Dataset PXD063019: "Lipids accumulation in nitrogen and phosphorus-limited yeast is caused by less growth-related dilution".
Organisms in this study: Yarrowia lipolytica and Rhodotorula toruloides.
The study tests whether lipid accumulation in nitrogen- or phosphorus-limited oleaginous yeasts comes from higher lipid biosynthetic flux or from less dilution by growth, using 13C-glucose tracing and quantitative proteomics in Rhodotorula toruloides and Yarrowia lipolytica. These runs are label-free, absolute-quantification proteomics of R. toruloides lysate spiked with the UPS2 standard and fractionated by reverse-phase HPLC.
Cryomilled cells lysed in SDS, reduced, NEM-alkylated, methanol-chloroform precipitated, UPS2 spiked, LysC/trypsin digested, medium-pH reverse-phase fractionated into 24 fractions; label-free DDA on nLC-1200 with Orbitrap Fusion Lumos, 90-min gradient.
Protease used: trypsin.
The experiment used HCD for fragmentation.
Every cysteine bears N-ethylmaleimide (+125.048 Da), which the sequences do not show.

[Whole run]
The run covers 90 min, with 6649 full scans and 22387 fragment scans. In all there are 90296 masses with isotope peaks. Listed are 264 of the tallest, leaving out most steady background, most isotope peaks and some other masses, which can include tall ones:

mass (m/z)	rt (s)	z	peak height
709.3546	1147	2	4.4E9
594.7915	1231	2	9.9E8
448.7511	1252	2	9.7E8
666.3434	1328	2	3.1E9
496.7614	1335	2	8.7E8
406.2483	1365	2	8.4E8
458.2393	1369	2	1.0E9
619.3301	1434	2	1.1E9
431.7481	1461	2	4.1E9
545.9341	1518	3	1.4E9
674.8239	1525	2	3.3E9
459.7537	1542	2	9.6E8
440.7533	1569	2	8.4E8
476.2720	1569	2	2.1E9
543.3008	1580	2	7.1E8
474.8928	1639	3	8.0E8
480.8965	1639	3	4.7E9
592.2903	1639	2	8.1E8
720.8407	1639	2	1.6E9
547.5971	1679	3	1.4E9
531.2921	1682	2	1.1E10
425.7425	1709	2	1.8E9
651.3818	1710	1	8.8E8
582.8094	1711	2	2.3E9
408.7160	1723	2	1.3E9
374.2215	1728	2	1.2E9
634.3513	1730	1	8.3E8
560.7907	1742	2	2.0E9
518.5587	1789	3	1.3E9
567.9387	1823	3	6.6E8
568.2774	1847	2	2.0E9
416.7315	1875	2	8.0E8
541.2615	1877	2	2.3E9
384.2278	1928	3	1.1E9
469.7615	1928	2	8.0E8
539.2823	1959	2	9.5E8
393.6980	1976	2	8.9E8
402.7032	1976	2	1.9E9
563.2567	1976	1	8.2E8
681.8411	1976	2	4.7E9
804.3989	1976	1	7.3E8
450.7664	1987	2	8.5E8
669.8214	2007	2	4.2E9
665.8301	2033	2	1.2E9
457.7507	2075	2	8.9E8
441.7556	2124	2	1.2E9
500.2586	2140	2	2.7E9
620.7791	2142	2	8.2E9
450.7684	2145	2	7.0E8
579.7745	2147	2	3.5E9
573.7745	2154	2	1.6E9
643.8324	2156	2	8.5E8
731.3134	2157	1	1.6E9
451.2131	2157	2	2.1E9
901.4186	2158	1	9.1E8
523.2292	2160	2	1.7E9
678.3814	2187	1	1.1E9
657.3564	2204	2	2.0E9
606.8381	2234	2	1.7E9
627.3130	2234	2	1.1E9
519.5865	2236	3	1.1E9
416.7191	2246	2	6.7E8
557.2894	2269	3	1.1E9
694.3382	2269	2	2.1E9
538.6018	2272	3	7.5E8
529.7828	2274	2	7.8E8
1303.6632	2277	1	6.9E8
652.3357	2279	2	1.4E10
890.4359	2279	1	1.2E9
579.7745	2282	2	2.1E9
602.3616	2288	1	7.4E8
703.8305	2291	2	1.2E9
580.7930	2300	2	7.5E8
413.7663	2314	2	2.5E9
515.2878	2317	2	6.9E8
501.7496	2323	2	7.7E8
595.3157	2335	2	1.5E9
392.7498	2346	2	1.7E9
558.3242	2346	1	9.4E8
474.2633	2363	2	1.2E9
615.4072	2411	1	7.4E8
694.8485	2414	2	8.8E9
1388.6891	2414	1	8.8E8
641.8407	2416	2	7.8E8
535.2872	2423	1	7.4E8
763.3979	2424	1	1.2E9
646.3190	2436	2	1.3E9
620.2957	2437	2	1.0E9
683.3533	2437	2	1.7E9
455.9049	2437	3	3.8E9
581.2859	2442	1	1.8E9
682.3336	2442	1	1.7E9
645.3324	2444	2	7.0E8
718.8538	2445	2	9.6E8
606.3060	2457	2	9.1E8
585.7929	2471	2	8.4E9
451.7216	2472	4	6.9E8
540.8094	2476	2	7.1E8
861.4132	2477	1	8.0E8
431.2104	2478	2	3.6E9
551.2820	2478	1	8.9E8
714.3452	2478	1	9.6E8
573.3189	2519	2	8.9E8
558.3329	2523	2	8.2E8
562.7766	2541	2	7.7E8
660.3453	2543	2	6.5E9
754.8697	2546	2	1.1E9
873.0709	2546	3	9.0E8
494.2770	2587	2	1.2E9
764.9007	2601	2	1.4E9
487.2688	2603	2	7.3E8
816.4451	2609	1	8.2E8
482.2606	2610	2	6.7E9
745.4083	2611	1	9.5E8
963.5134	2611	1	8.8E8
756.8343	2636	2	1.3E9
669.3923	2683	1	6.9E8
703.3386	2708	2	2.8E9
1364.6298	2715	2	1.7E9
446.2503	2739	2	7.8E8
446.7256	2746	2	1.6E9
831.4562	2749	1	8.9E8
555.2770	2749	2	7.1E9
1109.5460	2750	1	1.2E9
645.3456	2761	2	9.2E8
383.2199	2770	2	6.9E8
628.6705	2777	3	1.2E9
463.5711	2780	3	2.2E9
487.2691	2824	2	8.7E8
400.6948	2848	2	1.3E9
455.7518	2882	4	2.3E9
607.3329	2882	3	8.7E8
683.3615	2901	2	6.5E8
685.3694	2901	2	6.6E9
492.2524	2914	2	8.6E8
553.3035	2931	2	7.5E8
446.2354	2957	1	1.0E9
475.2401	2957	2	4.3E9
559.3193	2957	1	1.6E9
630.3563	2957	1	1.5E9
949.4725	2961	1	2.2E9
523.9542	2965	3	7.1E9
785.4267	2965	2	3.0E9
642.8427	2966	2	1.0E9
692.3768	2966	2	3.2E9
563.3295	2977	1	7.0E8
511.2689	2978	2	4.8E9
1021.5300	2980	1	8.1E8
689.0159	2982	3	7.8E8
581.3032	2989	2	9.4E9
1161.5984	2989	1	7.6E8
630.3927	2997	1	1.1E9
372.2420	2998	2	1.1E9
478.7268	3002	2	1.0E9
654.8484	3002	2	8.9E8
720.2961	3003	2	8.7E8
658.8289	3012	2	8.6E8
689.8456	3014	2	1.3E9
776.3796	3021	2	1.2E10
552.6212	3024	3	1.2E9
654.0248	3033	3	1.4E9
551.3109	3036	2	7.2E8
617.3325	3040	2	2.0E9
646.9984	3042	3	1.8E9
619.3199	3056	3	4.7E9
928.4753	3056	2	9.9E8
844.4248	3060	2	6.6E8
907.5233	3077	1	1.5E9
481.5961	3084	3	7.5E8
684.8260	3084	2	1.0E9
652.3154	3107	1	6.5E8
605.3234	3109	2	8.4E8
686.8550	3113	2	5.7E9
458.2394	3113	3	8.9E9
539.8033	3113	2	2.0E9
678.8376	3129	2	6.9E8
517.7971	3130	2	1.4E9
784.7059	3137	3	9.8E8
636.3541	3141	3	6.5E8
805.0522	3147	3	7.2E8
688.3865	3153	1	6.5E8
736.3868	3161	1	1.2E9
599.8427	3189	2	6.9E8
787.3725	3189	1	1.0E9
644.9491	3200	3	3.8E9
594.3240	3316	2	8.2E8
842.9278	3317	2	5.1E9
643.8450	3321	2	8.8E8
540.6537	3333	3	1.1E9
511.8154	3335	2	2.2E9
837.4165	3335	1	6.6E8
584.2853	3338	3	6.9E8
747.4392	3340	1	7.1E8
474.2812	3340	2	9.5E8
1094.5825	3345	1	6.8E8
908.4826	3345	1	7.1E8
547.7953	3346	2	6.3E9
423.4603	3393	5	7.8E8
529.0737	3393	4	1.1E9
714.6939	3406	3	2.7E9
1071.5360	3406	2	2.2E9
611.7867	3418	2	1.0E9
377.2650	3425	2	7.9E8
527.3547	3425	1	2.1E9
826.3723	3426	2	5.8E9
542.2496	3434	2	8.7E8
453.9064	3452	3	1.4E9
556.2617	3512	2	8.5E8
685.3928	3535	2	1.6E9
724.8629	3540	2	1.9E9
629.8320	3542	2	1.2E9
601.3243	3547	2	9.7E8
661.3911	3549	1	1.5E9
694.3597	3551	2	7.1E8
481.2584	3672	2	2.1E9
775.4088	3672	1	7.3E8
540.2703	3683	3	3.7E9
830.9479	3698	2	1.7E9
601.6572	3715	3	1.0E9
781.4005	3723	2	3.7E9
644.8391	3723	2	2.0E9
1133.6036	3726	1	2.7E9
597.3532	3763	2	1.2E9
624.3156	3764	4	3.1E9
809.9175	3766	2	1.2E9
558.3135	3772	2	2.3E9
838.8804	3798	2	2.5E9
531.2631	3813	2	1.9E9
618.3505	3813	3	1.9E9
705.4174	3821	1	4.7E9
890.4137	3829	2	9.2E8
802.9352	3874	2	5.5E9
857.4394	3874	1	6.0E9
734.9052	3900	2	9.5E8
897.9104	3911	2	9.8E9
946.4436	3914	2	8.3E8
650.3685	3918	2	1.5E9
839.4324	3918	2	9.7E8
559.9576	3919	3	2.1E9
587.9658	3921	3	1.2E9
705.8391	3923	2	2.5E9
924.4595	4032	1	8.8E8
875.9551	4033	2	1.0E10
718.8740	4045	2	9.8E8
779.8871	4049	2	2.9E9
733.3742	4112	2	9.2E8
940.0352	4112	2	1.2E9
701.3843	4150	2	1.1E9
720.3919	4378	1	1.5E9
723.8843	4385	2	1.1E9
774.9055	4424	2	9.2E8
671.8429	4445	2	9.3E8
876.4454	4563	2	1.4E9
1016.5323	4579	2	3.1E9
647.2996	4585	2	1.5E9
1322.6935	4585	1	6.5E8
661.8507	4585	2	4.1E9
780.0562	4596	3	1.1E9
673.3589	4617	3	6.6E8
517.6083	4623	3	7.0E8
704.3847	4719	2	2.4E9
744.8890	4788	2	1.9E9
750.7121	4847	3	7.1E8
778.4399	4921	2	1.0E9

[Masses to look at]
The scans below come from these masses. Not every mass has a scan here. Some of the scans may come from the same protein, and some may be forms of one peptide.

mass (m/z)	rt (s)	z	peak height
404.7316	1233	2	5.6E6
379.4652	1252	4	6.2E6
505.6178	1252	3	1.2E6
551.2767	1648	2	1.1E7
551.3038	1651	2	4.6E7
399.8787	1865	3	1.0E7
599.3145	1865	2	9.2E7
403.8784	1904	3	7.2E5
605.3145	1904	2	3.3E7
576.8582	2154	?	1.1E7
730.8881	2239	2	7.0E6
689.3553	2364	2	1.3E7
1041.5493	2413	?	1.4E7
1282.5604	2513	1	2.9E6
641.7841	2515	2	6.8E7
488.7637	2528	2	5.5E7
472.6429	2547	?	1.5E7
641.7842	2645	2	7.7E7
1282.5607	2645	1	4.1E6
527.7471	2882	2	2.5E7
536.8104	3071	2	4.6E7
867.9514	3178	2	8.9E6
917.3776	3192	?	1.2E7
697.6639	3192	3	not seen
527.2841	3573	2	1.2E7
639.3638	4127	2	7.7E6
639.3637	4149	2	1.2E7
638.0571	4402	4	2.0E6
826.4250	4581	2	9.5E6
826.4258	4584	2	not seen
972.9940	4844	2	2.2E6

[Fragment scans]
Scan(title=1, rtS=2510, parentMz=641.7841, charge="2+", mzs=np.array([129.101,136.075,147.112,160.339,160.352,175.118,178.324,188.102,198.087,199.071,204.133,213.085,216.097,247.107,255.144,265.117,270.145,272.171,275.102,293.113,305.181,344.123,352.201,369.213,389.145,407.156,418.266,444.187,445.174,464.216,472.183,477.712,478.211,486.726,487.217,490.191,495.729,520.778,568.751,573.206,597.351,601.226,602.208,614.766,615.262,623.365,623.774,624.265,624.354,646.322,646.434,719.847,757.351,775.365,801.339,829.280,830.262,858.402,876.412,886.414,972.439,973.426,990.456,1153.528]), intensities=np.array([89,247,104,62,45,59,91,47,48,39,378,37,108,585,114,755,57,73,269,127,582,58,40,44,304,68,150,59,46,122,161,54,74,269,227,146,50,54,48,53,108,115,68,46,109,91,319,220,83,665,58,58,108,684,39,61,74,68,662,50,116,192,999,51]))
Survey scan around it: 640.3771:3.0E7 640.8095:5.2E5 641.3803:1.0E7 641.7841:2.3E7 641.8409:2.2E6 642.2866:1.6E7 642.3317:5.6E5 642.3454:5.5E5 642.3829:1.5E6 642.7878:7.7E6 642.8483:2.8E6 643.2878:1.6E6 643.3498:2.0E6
Proposed sequence: EYNTECITGK
Confidence in the match: very high
Could also be: n/a
Source protein: Elongation factor G, mitochondrial (FGENESH: predicted gene_2.367, A0A0K3C9M7)
Annotation: 990.456 y8; 265.117 a2; 775.365 y6; 646.322 y5; 876.412 y7; 305.181 y3; 204.133 y2; 389.145 b3-H2O; 486.726 y8-H2O^2; 275.102 b2-H2O; 136.075 Imm-Y; 487.217 y8-NH3^2; 973.426 y8-NH3; 418.266 y4; 490.191 b4-H2O; 293.113 b2; 972.439 y8-H2O; 757.351 y6-H2O; 216.097 NT internal; 147.112 y1; 129.101 y1-H2O; 407.156 b3; 858.402 y7-H2O; 1153.528 y9; 495.729 y8^2; 198.087 NT-H2O internal; 568.751 y9-NH3^2; 188.102 NT-CO internal

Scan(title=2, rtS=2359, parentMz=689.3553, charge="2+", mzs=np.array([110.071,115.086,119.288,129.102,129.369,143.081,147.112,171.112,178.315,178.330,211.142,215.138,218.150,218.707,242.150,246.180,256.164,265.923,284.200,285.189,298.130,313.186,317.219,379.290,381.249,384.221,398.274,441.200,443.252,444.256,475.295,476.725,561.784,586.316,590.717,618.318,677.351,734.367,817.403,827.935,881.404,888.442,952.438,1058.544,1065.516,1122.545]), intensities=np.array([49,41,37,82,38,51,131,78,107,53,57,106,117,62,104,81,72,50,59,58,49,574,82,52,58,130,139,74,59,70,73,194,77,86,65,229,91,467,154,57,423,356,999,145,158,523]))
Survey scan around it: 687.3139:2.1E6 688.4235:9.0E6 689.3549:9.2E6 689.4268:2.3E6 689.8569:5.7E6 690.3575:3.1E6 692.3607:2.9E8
Proposed sequence: AAIGIAM(ox)GSGTDVAK
Confidence in the match: very high
Could also be: n/a
Source protein: Calcium-transporting ATPase (AAT19DRAFT_15156, A0A2T0A6F2)
Annotation: 952.438 y10; 313.186 b4; 1122.545 y12; 734.367 y8; 881.404 y9; 888.442 y10-CH4SO; 618.318 y13^2; 476.725 y10^2; 1065.516 y11; 817.403 y9-CH4SO; 1058.544 y12-CH4SO; 147.112 y1; 218.150 y2; 242.150 AIG internal; 677.351 y7; 586.316 y13-CH4SO^2; 129.102 y1-H2O; 317.219 y3; 171.112 IG internal; 561.784 y12^2; 441.200 y9^2; 256.164 b3; 285.189 a4; 143.081 b2; 115.086 a2

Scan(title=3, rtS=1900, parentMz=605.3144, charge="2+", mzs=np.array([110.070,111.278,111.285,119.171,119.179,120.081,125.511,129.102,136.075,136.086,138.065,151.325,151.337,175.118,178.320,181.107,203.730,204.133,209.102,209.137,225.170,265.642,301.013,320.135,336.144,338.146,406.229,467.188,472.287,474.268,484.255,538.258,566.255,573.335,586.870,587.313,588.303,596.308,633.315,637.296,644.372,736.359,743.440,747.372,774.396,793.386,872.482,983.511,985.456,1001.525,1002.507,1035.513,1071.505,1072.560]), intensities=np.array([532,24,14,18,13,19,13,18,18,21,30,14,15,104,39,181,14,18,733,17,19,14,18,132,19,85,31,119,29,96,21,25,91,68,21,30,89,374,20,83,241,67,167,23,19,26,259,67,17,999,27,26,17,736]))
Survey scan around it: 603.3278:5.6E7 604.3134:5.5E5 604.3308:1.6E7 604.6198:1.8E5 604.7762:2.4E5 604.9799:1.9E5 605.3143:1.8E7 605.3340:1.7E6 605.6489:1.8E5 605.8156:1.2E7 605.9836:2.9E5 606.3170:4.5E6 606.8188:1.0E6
Proposed sequence: HAEEVAVGIER
Confidence in the match: very high
Could also be: n/a
Source protein: BY PROTMAP: gi|472581329|gb|EMS19068.1| dimethylaniline monooxygenase (N-oxide forming) [Rhodosporidium toruloides NP11] gi|647395486|emb|CDR36933.1| RHTO0S02e08724g1_1 [Rhodosporidium toruloides] (FGENESH: predicted gene_8.208, A0A0K3CIM1)
Annotation: 1001.525 y9; 1072.560 y10; 209.102 b2; 110.070 Imm-H; 596.308 prec-H2O^2; 872.482 y8; 644.372 y6; 181.107 a2; 743.440 y7; 320.135 b3-H2O; 467.188 b4; 175.118 y1; 474.268 y4; 566.255 b5; 338.146 b3; 637.296 b6; 573.335 y5; 983.511 y9-H2O; 736.359 b7; 793.386 b8; 1035.513 b10; 538.258 a5

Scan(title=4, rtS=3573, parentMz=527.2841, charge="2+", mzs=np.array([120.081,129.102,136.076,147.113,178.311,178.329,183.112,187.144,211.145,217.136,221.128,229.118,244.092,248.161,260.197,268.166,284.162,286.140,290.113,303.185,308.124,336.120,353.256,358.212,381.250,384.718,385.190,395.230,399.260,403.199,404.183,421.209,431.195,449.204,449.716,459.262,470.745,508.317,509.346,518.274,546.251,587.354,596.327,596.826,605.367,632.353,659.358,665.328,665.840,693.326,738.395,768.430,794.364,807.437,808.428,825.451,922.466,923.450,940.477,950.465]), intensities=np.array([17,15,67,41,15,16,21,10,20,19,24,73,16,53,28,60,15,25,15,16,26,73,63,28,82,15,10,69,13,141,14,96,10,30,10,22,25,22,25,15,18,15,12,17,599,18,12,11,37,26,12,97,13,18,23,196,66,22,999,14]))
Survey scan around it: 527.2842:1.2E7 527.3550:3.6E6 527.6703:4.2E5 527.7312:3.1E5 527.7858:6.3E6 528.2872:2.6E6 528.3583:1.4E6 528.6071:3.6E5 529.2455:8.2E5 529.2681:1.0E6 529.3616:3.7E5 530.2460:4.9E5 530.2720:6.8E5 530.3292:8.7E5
Proposed sequence: LDGYPLFTK
Confidence in the match: very high
Could also be: n/a
Source protein: Glycerol-3-phosphate dehydrogenase [NAD(+)] (FGENESH: predicted gene_6.87, A0A0K3CC60)
Annotation: 940.477 y8; 605.367 y5; 825.451 y7; 768.430 y6; 421.209 a4; 336.120 DGY internal; 229.118 b2; 395.230 y3; 136.076 Imm-Y; 922.466 y8-H2O; 248.161 y2; 147.113 y1; 449.204 b4; 358.212 PLF internal; 286.140 b3; 470.745 y8^2; 808.428 y7-NH3; 459.262 PLFT internal; 508.317 y4; 923.450 y8-NH3; 211.145 PL internal; 546.251 b5; 807.437 y7-H2O; 120.081 Imm-F; 303.185 y5^2; 518.274 prec-H2O^2; 129.102 y1-H2O; 587.354 y5-H2O; 384.718 y6^2; 431.195 b4-H2O

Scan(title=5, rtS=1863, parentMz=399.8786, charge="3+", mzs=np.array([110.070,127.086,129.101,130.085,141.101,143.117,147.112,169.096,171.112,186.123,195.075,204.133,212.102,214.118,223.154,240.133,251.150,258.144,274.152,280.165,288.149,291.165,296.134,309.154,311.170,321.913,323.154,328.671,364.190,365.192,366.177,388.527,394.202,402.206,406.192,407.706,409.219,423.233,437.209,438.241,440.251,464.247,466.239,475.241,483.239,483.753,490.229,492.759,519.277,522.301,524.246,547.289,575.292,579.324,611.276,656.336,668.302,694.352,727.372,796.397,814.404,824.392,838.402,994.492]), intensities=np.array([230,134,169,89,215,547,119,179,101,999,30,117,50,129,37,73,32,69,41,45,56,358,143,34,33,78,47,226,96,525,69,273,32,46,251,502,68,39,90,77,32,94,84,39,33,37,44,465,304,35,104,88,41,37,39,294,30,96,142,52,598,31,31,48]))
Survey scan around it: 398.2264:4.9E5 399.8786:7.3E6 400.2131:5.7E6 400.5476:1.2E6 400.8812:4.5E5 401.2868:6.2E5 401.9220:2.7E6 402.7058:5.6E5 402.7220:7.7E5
Proposed sequence: NVGISAHIDSGK
Confidence in the match: very high
Could also be: n/a
Source protein: Elongation factor G, mitochondrial (FGENESH: predicted gene_2.367, A0A0K3C9M7)
Annotation: 186.123 a2; 814.404 y8; 143.117 GI-CO internal; 407.706 y8^2; 492.759 y10^2; 291.165 y3; 519.277 y5; 656.336 y6; 406.192 y4; 110.070 Imm-H; 328.671 y6^2; 129.101 y1-H2O; 296.134 SAH internal; 727.372 y7; 214.118 b2; 147.112 y1; 204.133 y2; 171.112 GI internal; 364.190 y7^2; 464.247 y9^2; 130.085 y1-NH3; 240.133 GIS-H2O internal; 366.177 HID internal; 258.144 GIS internal; 409.219 ISAH internal; 796.397 y8-H2O; 994.492 b10; 223.154 HI-CO internal; 483.753 y10-H2O^2; 394.202 prec-NH3^3; 251.150 HI internal

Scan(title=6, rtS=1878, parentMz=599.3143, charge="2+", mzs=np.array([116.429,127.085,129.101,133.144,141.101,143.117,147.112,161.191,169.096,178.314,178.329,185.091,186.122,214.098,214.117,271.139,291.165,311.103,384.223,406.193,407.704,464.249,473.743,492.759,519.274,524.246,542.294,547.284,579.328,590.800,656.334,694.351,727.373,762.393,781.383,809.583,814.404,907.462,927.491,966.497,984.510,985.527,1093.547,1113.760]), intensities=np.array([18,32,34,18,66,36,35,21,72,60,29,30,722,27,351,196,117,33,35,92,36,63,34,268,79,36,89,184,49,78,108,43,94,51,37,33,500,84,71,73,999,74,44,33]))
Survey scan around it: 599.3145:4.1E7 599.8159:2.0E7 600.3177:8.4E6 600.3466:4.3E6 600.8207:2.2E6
Same neutral mass as scan 5, at another charge and at about the same time. The peaks in common include that scan's y4, y5, y6, y7, y8, y8^2, y9^2 and y10^2.
Proposed sequence: NVGISAHIDSGK
Confidence in the match: very high
Could also be: n/a
Source protein: Elongation factor G, mitochondrial (FGENESH: predicted gene_2.367, A0A0K3C9M7)
Annotation: 984.510 y10; 186.122 a2; 814.404 y8; 214.117 b2; 492.759 y10^2; 271.139 b3; 291.165 y3; 656.334 y6; 727.373 y7; 406.193 y4; 542.294 b6; 907.462 b9; 519.274 y5; 590.800 prec-NH3^2; 966.497 y10-H2O; 927.491 y9; 464.249 y9^2; 407.704 y8^2; 384.223 b4; 147.112 y1; 129.101 y1-H2O

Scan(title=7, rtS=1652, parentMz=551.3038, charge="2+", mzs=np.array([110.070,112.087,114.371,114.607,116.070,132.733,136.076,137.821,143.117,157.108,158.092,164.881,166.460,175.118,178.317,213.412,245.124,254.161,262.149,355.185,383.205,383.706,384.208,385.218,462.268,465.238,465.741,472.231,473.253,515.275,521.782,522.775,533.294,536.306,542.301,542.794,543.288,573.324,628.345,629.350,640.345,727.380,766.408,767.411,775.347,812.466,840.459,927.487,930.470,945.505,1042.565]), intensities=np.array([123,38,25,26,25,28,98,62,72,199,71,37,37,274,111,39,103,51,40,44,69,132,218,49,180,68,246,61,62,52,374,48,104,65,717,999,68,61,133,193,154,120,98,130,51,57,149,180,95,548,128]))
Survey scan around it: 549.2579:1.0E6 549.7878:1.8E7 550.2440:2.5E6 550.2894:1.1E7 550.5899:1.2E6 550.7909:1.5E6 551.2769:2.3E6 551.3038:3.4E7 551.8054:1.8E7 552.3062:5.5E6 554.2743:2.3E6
Proposed sequence: RPSLGESLSR
Confidence in the match: very high
Could also be: n/a
Source protein: Glycerol-3-phosphate dehydrogenase [NAD(+)] (FGENESH: predicted gene_6.87, A0A0K3CC60)
Annotation: 542.794 prec-NH3^2; 542.301 prec-H2O^2; 945.505 y9; 175.118 y1; 157.108 y1-H2O; 462.268 y4; 927.487 b9; 640.345 b6; 840.459 b8; 727.380 b7; 245.124 y2-NH3; 158.092 y1-NH3; 473.253 y9^2; 812.466 a8; 254.161 b2; 355.185 b7-H2O^2; 262.149 y2; 112.087 Imm-R-NH3

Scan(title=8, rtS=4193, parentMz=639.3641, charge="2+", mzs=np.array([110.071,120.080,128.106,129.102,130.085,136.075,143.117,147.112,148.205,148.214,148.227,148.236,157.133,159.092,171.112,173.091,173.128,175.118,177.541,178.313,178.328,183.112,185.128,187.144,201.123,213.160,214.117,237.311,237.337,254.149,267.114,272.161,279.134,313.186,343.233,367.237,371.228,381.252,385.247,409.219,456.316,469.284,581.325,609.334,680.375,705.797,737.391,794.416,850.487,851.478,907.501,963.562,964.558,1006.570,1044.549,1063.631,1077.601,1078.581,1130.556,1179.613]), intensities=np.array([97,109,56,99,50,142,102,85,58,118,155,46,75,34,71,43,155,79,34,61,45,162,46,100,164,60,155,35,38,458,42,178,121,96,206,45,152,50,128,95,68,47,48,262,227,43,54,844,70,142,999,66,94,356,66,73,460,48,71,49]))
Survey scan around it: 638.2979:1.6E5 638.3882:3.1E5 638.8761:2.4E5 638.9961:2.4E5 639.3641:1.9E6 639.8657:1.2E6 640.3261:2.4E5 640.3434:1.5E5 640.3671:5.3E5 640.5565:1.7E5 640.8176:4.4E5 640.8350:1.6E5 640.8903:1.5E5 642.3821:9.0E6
Proposed sequence: VTAVLNASLFSR
Confidence in the match: low
Could also be: ISAVLNASLFSR - low
More than one sequence is compatible with the scan.
Source protein: Calcium-transporting ATPase (AAT19DRAFT_15156, A0A2T0A6F2), if the peptide is right
Annotation under the best match: 907.501 y8; 794.416 y7; 1077.601 y10; 254.149 b3-H2O; 1006.570 y9; 609.334 y5; 680.375 y6; 343.233 a4; 272.161 b3; 201.123 b2; 183.112 b2-H2O; 173.128 a2; 371.228 b4; 385.247 TAVL internal; 120.080 Imm-F; 143.117 AV-CO internal; 409.219 y3; 175.118 y1; 171.112 AV internal; 213.160 VL internal; 581.325 b6-NH3; 173.091 TA internal

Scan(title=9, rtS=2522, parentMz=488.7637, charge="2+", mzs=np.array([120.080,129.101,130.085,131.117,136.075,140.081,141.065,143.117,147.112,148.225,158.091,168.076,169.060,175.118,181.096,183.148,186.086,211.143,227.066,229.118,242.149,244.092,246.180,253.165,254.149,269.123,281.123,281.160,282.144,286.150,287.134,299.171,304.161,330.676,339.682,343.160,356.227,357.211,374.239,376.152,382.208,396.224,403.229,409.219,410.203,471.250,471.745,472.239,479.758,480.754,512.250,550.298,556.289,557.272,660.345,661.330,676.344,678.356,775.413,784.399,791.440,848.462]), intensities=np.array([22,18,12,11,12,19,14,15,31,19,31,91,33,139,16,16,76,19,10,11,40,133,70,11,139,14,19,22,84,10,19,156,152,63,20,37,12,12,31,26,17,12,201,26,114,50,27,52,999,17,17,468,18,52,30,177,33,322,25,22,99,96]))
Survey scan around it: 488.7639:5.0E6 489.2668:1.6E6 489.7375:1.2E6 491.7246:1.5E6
Proposed sequence: QGIQFVER
Confidence in the match: very high
Could also be: n/a
Source protein: BY PROTMAP: gi|472581329|gb|EMS19068.1| dimethylaniline monooxygenase (N-oxide forming) [Rhodosporidium toruloides NP11] gi|647395486|emb|CDR36933.1| RHTO0S02e08724g1_1 [Rhodosporidium toruloides] (FGENESH: predicted gene_8.208, A0A0K3CIM1)
Annotation: 479.758 prec-H2O^2; 550.298 y4; 678.356 y5; 403.229 y3; 661.330 y5-NH3; 299.171 b3; 304.161 y2; 175.118 y1; 410.203 b4-NH3; 791.440 y6; 848.462 y7; 168.076 b2-H2O; 282.144 b3-NH3; 186.086 b2; 330.676 y5-H2O^2; 557.272 b5-NH3; 242.149 IQ internal; 169.060 b2-NH3; 158.091 a2; 660.345 y5-H2O; 409.219 b4-H2O; 281.160 b3-H2O; 784.399 b7-H2O; 120.080 Imm-F; 339.682 y5^2; 287.134 y2-NH3; 556.289 b5-H2O; 396.224 y6^2; 229.118 VE internal; 286.150 y2-H2O

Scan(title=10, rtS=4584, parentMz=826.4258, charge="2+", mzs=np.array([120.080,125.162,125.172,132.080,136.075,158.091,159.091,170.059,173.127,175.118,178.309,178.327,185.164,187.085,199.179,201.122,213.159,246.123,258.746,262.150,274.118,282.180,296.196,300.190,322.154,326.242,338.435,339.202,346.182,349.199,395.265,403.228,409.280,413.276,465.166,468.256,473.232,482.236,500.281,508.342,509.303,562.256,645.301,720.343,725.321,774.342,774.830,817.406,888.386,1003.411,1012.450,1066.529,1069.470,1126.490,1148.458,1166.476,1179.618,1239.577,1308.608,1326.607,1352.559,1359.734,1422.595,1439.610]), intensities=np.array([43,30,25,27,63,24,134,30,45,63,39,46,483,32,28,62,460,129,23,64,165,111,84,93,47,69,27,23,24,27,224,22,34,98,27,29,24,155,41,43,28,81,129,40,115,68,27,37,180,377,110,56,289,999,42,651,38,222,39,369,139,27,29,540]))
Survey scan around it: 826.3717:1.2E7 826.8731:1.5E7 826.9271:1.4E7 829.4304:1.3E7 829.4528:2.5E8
Proposed sequence: VLLSIGGWTYSENGR
Confidence in the match: very high
Could also be: n/a
Source protein: chitinase (FGENESH: predicted gene_3.292, A0A0K3CBQ9)
Annotation: 1126.490 y10; 185.164 a2; 213.159 b2; 1326.607 y12; 1069.470 y9; 395.265 b4-H2O; 1239.577 y11; 159.091 Imm-W; 725.321 y6; 1012.450 y8; 413.276 b4; 562.256 y5; 326.242 b3; 175.118 y1; 136.075 Imm-Y; 201.122 LS internal; 173.127 LS-CO internal; 508.342 b5-H2O; 720.343 y13^2; 1308.608 y12-H2O; 158.091 y1-NH3; 346.182 y3
Probably mixed in: LVSWYDNEYGYSR, charge 2, m/z 826.37; its peaks: 262.150 y2; 300.190 b3; 482.236 y4; 645.301 y5; 774.342 y6; 888.386 y7; 1003.411 y8; 1166.476 y9; 1352.559 y10

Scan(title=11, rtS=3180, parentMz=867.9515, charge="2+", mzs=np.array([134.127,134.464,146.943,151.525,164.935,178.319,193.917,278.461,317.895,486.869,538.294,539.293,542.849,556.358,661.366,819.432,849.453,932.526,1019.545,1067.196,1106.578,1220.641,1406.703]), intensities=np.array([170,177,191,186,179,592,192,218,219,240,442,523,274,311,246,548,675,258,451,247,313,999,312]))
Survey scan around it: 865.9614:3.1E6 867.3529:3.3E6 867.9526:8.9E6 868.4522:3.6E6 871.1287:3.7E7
Proposed sequence: IGSASVNSSLSSLSAQAR
Confidence in the match: high
Could also be: n/a
Source protein: Calcium-transporting ATPase (AAT19DRAFT_15156, A0A2T0A6F2)
Annotation: 1220.641 y12; 819.432 y8; 1019.545 y10; 1106.578 y11; 1406.703 y14; 932.526 y9

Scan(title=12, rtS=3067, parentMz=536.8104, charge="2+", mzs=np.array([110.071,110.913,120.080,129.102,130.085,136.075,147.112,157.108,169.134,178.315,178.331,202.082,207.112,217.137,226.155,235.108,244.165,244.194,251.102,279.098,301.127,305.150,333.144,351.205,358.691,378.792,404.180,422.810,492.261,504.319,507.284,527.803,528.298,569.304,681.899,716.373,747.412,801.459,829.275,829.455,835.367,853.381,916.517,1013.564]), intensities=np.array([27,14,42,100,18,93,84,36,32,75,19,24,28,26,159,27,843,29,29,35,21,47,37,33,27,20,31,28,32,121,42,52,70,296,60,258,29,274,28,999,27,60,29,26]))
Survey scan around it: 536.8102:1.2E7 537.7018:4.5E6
Proposed sequence: RPSIDFLPK
Confidence in the match: very high
Could also be: n/a
Source protein: BY PROTMAP: gi|472581329|gb|EMS19068.1| dimethylaniline monooxygenase (N-oxide forming) [Rhodosporidium toruloides NP11] gi|647395486|emb|CDR36933.1| RHTO0S02e08724g1_1 [Rhodosporidium toruloides] (FGENESH: predicted gene_8.208, A0A0K3CIM1)
Annotation: 829.455 b7; 244.165 y2; 569.304 b5; 801.459 y7-H2O; 716.373 b6; 226.155 y2-H2O; 504.319 y4; 129.102 y1-H2O; 147.112 y1; 528.298 prec-NH3^2; 527.803 prec-H2O^2; 120.080 Imm-F; 916.517 y8; 358.691 b6^2; 130.085 y1-NH3

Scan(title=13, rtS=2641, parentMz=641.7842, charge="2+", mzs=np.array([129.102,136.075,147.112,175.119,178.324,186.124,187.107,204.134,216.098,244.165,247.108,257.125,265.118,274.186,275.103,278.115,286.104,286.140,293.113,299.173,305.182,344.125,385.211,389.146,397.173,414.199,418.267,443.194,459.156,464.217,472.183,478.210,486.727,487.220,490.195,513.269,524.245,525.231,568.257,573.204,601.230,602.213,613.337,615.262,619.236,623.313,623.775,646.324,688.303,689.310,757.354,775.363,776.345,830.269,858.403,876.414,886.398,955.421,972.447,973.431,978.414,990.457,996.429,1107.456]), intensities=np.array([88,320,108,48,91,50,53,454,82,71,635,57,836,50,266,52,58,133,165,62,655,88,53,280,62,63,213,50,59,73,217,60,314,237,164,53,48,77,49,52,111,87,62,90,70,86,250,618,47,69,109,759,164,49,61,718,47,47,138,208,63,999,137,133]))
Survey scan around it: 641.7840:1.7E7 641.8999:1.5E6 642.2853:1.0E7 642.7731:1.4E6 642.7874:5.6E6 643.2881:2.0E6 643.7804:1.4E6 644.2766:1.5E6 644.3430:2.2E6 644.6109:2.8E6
Same precursor as scan 1, but 2 min later. Recurring here: scan 1's y1, y2, y3, y4, y5, y6, y7 and y8.
Proposed sequence: EYNTECITGK
Confidence in the match: very high
Could also be: n/a
Source protein: Elongation factor G, mitochondrial (FGENESH: predicted gene_2.367, A0A0K3C9M7)
Annotation: 990.457 y8; 265.118 a2; 775.363 y6; 876.414 y7; 305.182 y3; 646.324 y5; 204.134 y2; 136.075 Imm-Y; 486.727 y8-H2O^2; 389.146 b3-H2O; 275.103 b2-H2O; 487.220 y8-NH3^2; 418.267 y4; 973.431 y8-NH3; 293.113 b2; 490.195 b4-H2O; 972.447 y8-H2O; 757.354 y6-H2O; 147.112 y1; 129.102 y1-H2O; 216.098 NT internal; 619.236 b5-H2O; 858.403 y7-H2O; 459.156 TEC internal; 187.107 y2-NH3; 278.115 YN internal; 443.194 CIT internal; 186.124 y2-H2O; 568.257 y9-H2O^2

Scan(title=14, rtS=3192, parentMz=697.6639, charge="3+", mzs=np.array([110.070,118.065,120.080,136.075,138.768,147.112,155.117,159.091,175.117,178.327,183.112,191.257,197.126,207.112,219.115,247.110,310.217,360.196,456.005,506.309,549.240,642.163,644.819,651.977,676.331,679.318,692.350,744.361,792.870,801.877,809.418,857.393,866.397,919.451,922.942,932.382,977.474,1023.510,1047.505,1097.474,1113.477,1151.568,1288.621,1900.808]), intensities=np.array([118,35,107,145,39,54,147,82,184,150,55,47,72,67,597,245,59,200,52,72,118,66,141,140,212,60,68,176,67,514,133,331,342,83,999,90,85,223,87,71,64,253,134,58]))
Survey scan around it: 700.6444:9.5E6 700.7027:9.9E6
Proposed sequence: M(ox)VLEDGAAHQVDSSELAFR
Confidence in the match: very high
Could also be: n/a
Source protein: Elongation factor G, mitochondrial (FGENESH: predicted gene_2.367, A0A0K3C9M7)
Annotation: 922.942 y17^2; 219.115 a2; 801.877 y15^2; 866.397 y16^2; 857.393 y16-H2O^2; 1151.568 y10; 247.110 b2; 1023.510 y9; 676.331 prec-CH4SO^3; 360.196 b3; 175.117 y1; 744.361 y14^2; 644.819 y11^2; 1288.621 y11; 809.418 y7; 110.070 Imm-H; 120.080 Imm-F; 506.309 y4; 792.870 y15-H2O^2; 183.112 b2-CH4SO

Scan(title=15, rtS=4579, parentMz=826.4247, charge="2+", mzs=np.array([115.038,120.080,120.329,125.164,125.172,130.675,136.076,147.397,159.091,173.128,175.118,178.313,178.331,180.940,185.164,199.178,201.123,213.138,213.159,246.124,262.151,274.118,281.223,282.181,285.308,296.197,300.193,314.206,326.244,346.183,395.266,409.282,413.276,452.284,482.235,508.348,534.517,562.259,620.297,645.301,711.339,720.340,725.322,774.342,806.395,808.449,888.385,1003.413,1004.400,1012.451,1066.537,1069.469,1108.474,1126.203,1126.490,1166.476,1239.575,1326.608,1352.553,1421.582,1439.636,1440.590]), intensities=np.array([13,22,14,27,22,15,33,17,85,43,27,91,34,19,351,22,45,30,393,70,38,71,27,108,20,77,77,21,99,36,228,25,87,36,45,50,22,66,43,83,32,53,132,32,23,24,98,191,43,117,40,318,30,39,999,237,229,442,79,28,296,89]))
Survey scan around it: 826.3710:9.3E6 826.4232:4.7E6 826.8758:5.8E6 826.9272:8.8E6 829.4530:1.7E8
The same precursor as scan 10 and at about the same time. The peaks in common include scan 10's y3, y5, y6, y8, y9, y10, y11 and y12.
Proposed sequence: VLLSIGGWTYSENGR
Confidence in the match: very high
Could also be: n/a
Source protein: chitinase (FGENESH: predicted gene_3.292, A0A0K3CBQ9)
Annotation: 1126.490 y10; 1326.608 y12; 213.159 b2; 185.164 a2; 1069.469 y9; 1239.575 y11; 395.266 b4-H2O; 725.322 y6; 1012.451 y8; 326.244 b3; 413.276 b4; 159.091 Imm-W; 296.197 LLS-H2O internal; 562.259 y5; 508.348 b5-H2O; 201.123 LS internal; 173.128 LS-CO internal; 620.297 y11^2; 346.183 y3; 136.076 Imm-Y; 711.339 y13-H2O^2; 1108.474 y10-H2O; 175.118 y1; 314.206 LLS internal
Probably mixed in: LVSWYDNEYGYSR, charge 2, m/z 826.37; its peaks: 262.151 y2; 300.193 b3; 482.235 y4; 645.301 y5; 774.342 y6; 888.385 y7; 1003.413 y8; 1166.476 y9; 1352.553 y10

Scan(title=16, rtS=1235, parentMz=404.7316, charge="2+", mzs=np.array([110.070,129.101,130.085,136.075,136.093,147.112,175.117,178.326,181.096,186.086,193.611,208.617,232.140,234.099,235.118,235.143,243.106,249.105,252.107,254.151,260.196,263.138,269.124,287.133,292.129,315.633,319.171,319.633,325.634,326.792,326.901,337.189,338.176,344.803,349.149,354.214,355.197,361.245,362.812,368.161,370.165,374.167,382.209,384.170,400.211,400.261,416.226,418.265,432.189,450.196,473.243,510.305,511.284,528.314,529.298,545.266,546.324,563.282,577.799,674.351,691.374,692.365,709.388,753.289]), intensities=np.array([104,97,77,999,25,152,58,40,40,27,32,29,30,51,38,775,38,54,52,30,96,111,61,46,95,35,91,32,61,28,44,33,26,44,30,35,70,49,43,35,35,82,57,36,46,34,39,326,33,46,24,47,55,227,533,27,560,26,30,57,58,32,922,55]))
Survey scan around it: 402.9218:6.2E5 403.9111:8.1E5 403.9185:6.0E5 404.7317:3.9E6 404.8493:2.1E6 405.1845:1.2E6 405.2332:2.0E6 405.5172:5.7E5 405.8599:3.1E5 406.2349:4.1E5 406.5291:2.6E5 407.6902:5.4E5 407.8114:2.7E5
Proposed sequence: VYQGTLK
Confidence in the match: very high
Could also be: n/a
Source protein: Elongation factor G, mitochondrial (FGENESH: predicted gene_2.367, A0A0K3C9M7)
Annotation: 136.075 Imm-Y; 709.388 y6; 235.143 a2; 546.324 y5; 529.298 y5-NH3; 418.265 y4; 528.314 y5-H2O; 147.112 y1; 263.138 b2; 129.101 y1-H2O; 260.196 y2; 292.129 YQ internal; 374.167 b3-NH3; 130.085 y1-NH3; 355.197 y6^2; 269.124 QGT-H2O internal; 691.374 y6-H2O; 361.245 y3; 450.196 YQGT internal; 287.133 QGT internal; 692.365 y6-NH3; 349.149 YQG internal; 186.086 QG internal

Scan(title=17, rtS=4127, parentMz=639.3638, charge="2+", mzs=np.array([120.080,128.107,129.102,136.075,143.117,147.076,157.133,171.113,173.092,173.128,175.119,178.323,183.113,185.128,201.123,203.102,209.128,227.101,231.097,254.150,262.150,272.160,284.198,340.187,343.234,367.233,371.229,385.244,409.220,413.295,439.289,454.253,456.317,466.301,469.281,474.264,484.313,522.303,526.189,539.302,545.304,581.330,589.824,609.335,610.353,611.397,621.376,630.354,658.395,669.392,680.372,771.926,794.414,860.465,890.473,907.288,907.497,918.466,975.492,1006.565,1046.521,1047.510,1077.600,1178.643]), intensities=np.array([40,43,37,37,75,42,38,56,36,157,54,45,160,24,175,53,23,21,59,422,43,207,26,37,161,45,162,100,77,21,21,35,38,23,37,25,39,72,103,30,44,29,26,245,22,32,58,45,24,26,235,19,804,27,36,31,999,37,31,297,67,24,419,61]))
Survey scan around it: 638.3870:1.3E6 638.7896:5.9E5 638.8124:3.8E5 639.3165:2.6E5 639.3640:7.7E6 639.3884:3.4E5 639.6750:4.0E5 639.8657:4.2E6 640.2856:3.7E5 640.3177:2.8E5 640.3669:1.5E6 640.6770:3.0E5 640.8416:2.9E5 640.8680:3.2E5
Proposed sequence: VTAVLNASLFSR
Confidence in the match: high
Could also be: n/a
Source protein: Calcium-transporting ATPase (AAT19DRAFT_15156, A0A2T0A6F2)
Annotation: 907.497 y8; 794.414 y7; 254.150 b3-H2O; 1077.600 y10; 1006.565 y9; 609.335 y5; 680.372 y6; 272.160 b3; 201.123 b2; 371.229 b4; 343.234 a4; 183.113 b2-H2O; 173.128 a2; 385.244 TAVL internal; 409.220 y3; 143.117 AV-CO internal; 522.303 y4; 1178.643 y11; 171.113 AV internal; 175.119 y1; 630.354 prec-H2O^2; 262.150 y2; 120.080 Imm-F; 484.313 b5; 456.317 a5; 173.092 TA internal; 890.473 y8-NH3; 454.253 y8^2; 539.302 y10^2; 581.330 b6-NH3; 589.824 y11^2; 284.198 AVL internal; 669.392 b7; 466.301 b5-H2O

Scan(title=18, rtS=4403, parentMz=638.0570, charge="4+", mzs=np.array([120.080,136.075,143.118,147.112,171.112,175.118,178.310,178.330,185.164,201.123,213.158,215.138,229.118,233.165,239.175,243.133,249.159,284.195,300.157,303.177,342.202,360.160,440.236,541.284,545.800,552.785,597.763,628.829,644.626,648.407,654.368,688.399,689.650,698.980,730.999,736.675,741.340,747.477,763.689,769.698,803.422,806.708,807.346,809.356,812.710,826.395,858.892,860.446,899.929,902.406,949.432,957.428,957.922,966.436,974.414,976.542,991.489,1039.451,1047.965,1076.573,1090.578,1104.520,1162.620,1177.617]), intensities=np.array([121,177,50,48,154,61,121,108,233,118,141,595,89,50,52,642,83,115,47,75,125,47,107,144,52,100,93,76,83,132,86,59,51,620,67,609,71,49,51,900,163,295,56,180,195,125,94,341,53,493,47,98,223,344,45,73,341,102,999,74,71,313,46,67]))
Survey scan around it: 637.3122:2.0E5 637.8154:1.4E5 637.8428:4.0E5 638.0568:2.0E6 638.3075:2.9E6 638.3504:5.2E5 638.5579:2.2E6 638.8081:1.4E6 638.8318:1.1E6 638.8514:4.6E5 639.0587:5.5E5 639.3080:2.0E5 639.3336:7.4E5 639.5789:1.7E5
Proposed sequence: unassigned

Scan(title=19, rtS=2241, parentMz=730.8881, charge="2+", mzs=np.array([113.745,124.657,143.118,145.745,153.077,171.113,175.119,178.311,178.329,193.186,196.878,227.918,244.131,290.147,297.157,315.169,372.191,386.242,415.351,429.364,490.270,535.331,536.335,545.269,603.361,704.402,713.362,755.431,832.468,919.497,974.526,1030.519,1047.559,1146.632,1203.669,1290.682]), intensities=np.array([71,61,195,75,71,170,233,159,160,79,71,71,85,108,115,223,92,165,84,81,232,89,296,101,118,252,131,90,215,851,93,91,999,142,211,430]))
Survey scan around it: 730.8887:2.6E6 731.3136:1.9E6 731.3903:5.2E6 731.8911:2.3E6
Proposed sequence: AVSGVQSQTITVDR
Confidence in the match: very high
Could also be: n/a
Source protein: Elongation factor G, mitochondrial (FGENESH: predicted gene_2.367, A0A0K3C9M7)
Annotation: 1047.559 y9; 919.497 y8; 1290.682 y12; 704.402 y6; 175.119 y1; 490.270 y4; 315.169 b4; 832.468 y7; 1203.669 y11; 143.118 a2; 171.113 b2; 1146.632 y10; 603.361 y5; 297.157 b4-H2O; 290.147 y2; 372.191 y3-NH3; 1030.519 y9-NH3; 244.131 VSG internal

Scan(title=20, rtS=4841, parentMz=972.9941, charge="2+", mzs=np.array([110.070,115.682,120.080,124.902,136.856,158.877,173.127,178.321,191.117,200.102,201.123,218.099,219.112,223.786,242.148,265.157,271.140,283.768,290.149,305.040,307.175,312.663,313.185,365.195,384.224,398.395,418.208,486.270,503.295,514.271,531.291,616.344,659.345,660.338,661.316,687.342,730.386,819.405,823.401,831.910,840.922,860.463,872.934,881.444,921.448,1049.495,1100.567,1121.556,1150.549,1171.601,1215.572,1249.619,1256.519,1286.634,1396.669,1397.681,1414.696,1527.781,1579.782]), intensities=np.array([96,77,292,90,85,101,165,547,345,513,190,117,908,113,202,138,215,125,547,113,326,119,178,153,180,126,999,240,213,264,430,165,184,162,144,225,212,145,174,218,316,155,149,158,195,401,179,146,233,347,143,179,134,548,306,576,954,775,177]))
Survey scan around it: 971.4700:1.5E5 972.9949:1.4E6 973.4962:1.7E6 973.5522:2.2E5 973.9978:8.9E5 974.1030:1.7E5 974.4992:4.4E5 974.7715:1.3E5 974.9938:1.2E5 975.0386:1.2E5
Proposed sequence: FAAQIQDAEQLNHITVF
Confidence in the match: very high
Could also be: n/a
Source protein: Uncharacterized protein (AAT19DRAFT_10342, A0A2T0A0G2)
Annotation: 418.208 b4; 1414.696 y12; 219.112 b2; 1527.781 y13; 1397.681 y12-NH3; 1286.634 y11; 290.149 b3; 200.102 AQ internal; 531.291 b5; 1171.601 y10; 191.117 a2; 840.922 b15^2; 1396.669 y12-H2O; 120.080 Imm-F; 514.271 b5-NH3; 486.270 y8^2; 831.910 b15-H2O^2; 271.140 AAQ internal; 503.295 a5; 730.386 y6; 242.148 QI internal; 201.123 TV internal; 659.345 b6; 384.224 AAQI internal; 1100.567 y9; 313.185 AQI internal; 1579.782 b14; 173.127 TV-CO internal; 616.344 y5; 881.444 b16-H2O^2; 365.195 LNH internal; 819.405 y14-H2O^2; 265.157 y2; 110.070 Imm-H

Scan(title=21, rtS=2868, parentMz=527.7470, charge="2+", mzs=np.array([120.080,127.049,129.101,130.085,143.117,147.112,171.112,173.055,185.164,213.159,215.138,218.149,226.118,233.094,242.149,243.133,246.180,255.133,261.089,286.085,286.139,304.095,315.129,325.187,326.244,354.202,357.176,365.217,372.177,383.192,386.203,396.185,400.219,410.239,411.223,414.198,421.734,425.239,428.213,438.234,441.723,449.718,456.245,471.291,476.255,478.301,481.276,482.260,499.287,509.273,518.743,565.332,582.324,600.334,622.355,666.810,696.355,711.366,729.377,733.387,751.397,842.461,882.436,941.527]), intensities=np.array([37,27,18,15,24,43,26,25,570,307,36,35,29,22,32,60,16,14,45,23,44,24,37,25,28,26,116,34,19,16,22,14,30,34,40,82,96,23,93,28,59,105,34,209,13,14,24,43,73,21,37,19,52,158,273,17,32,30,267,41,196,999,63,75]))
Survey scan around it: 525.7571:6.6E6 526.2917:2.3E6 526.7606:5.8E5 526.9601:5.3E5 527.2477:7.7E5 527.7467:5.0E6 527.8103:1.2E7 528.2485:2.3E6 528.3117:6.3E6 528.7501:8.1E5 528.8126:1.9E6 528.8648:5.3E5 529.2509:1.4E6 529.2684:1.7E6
Proposed sequence: GDMEGSLFAK
Confidence in the match: very high
Could also be: n/a
Source protein: Sorting nexin MVP1 (FGENESH: predicted gene_18.5, A0A0K3CR68)
Annotation: 622.355 y6; 751.397 y7; 882.436 y8; 441.723 y8^2; 147.112 y1; 733.387 y7-H2O; 120.080 Imm-F; 518.743 prec-H2O^2; 218.149 y2; 365.217 y3; 173.055 b2; 304.095 b3; 286.085 b3-H2O; 565.332 y5; 129.101 y1-H2O; 130.085 y1-NH3; 478.301 y4
Probably mixed in: LVLEEPQVK, charge 2, m/z 527.81; its peaks: 213.159 b2; 246.180 y2; 326.244 b3; 471.291 y4; 600.334 y5; 729.377 y6; 842.461 y7; 941.527 y8

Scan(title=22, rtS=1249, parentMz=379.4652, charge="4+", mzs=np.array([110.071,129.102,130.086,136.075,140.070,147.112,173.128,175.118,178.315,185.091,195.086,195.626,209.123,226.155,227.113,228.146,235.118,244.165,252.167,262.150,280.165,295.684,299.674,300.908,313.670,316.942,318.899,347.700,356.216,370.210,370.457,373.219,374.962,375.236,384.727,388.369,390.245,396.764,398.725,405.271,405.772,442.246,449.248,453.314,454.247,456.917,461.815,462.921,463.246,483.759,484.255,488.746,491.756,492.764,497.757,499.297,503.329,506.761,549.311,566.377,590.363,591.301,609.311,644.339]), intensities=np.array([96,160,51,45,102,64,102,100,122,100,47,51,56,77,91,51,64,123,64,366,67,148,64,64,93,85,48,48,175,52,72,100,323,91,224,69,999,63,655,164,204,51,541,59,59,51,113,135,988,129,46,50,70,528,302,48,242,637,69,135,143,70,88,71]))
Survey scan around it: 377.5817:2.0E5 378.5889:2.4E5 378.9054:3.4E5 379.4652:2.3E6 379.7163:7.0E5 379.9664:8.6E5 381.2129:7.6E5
Proposed sequence: ERRPSLGESLSRK
Confidence in the match: very high
Could also be: n/a
Source protein: Glycerol-3-phosphate dehydrogenase [NAD(+)] (FGENESH: predicted gene_6.87, A0A0K3CC60)
Annotation: 390.245 y3; 463.246 b8^2; 398.725 b7^2; 506.761 b9^2; 374.962 prec-H2O^4; 497.757 b9-H2O^2; 503.329 y4; 129.102 y1-H2O; 295.684 y5^2; 590.363 y5; 185.091 PS internal; 373.219 y3-NH3; 313.670 b5^2; 609.311 b5-NH3; 252.167 y4^2; 147.112 y1; 454.247 b8-H2O^2; 370.210 b6^2; 456.917 b12^3; 130.086 y1-NH3; 442.246 b3; 195.626 y3^2

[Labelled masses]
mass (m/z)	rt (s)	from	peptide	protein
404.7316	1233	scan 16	VYQGTLK	Elongation factor G, mitochondrial (A0A0K3C9M7)
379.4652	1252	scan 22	ERRPSLGESLSRK	Glycerol-3-phosphate dehydrogenase [NAD(+)] (A0A0K3CC60)
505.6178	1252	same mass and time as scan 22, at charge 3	ERRPSLGESLSRK	Glycerol-3-phosphate dehydrogenase [NAD(+)] (A0A0K3CC60)
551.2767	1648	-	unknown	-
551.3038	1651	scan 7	RPSLGESLSR	Glycerol-3-phosphate dehydrogenase [NAD(+)] (A0A0K3CC60)
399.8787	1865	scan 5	NVGISAHIDSGK	Elongation factor G, mitochondrial (A0A0K3C9M7)
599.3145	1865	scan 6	NVGISAHIDSGK	Elongation factor G, mitochondrial (A0A0K3C9M7)
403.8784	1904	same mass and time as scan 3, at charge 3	HAEEVAVGIER	BY PROTMAP: gi|472581329|gb|EMS19068.1| dimethylaniline monooxygenase (N-oxide forming) [Rhodosporidium toruloides NP11] gi|647395486|emb|CDR36933.1| RHTO0S02e08724g1_1 [Rhodosporidium toruloides] (A0A0K3CIM1)
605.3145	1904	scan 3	HAEEVAVGIER	BY PROTMAP: gi|472581329|gb|EMS19068.1| dimethylaniline monooxygenase (N-oxide forming) [Rhodosporidium toruloides NP11] gi|647395486|emb|CDR36933.1| RHTO0S02e08724g1_1 [Rhodosporidium toruloides] (A0A0K3CIM1)
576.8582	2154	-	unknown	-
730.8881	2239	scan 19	AVSGVQSQTITVDR	Elongation factor G, mitochondrial (A0A0K3C9M7)
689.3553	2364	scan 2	AAIGIAM(ox)GSGTDVAK	Calcium-transporting ATPase (A0A2T0A6F2)
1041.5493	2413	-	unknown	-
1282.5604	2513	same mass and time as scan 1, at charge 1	EYNTECITGK	Elongation factor G, mitochondrial (A0A0K3C9M7)
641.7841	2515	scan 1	EYNTECITGK	Elongation factor G, mitochondrial (A0A0K3C9M7)
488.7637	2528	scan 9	QGIQFVER	BY PROTMAP: gi|472581329|gb|EMS19068.1| dimethylaniline monooxygenase (N-oxide forming) [Rhodosporidium toruloides NP11] gi|647395486|emb|CDR36933.1| RHTO0S02e08724g1_1 [Rhodosporidium toruloides] (A0A0K3CIM1)
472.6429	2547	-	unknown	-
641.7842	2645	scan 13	EYNTECITGK	Elongation factor G, mitochondrial (A0A0K3C9M7)
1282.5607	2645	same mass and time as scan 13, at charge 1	EYNTECITGK	Elongation factor G, mitochondrial (A0A0K3C9M7)
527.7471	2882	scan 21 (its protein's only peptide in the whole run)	GDMEGSLFAK	Sorting nexin MVP1 (A0A0K3CR68) (rests on one peptide)
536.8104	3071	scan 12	RPSIDFLPK	BY PROTMAP: gi|472581329|gb|EMS19068.1| dimethylaniline monooxygenase (N-oxide forming) [Rhodosporidium toruloides NP11] gi|647395486|emb|CDR36933.1| RHTO0S02e08724g1_1 [Rhodosporidium toruloides] (A0A0K3CIM1)
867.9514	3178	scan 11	IGSASVNSSLSSLSAQAR	Calcium-transporting ATPase (A0A2T0A6F2)
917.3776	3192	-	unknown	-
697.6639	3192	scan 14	M(ox)VLEDGAAHQVDSSELAFR	Elongation factor G, mitochondrial (A0A0K3C9M7)
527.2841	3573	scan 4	LDGYPLFTK	Glycerol-3-phosphate dehydrogenase [NAD(+)] (A0A0K3CC60)
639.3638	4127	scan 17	VTAVLNASLFSR	Calcium-transporting ATPase (A0A2T0A6F2)
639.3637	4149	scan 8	VTAVLNASLFSR (uncertain)	Calcium-transporting ATPase (A0A2T0A6F2), if the peptide is right
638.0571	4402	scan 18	unknown	-
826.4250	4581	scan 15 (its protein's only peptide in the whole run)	VLLSIGGWTYSENGR	chitinase (A0A0K3CBQ9) (rests on one peptide)
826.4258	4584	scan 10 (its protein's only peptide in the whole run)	VLLSIGGWTYSENGR	chitinase (A0A0K3CBQ9) (rests on one peptide)
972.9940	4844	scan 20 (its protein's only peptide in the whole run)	FAAQIQDAEQLNHITVF	Uncharacterized protein (A0A2T0A0G2) (rests on one peptide)

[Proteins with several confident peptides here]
- Scans 1, 5, 6, 13, 14, 16 and 19: 5 peptides of Elongation factor G, mitochondrial (FGENESH: predicted gene_2.367, A0A0K3C9M7). These scans cover residues 86-97, 196-209, 417-423, 555-564 and 655-673 of its 789 residues.
- Scans 2, 11 and 17: 3 peptides of Calcium-transporting ATPase (AAT19DRAFT_15156, A0A2T0A6F2). These scans cover residues 448-465, 660-671 and 707-721 of its 994 residues. Scan 8 may belong here too.
- Scans 3, 9 and 12: 3 peptides of BY PROTMAP: gi|472581329|gb|EMS19068.1| dimethylaniline monooxygenase (N-oxide forming) [Rhodosporidium toruloides NP11] gi|647395486|emb|CDR36933.1| RHTO0S02e08724g1_1 [Rhodosporidium toruloides] (FGENESH: predicted gene_8.208, A0A0K3CIM1). These scans cover residues 374-381, 409-417 and 559-569 of its 576 residues.
- Scans 4, 7 and 22: 3 peptides of Glycerol-3-phosphate dehydrogenase [NAD(+)] (FGENESH: predicted gene_6.87, A0A0K3CC60). These scans cover residues 104-116 and 468-476 of its 494 residues.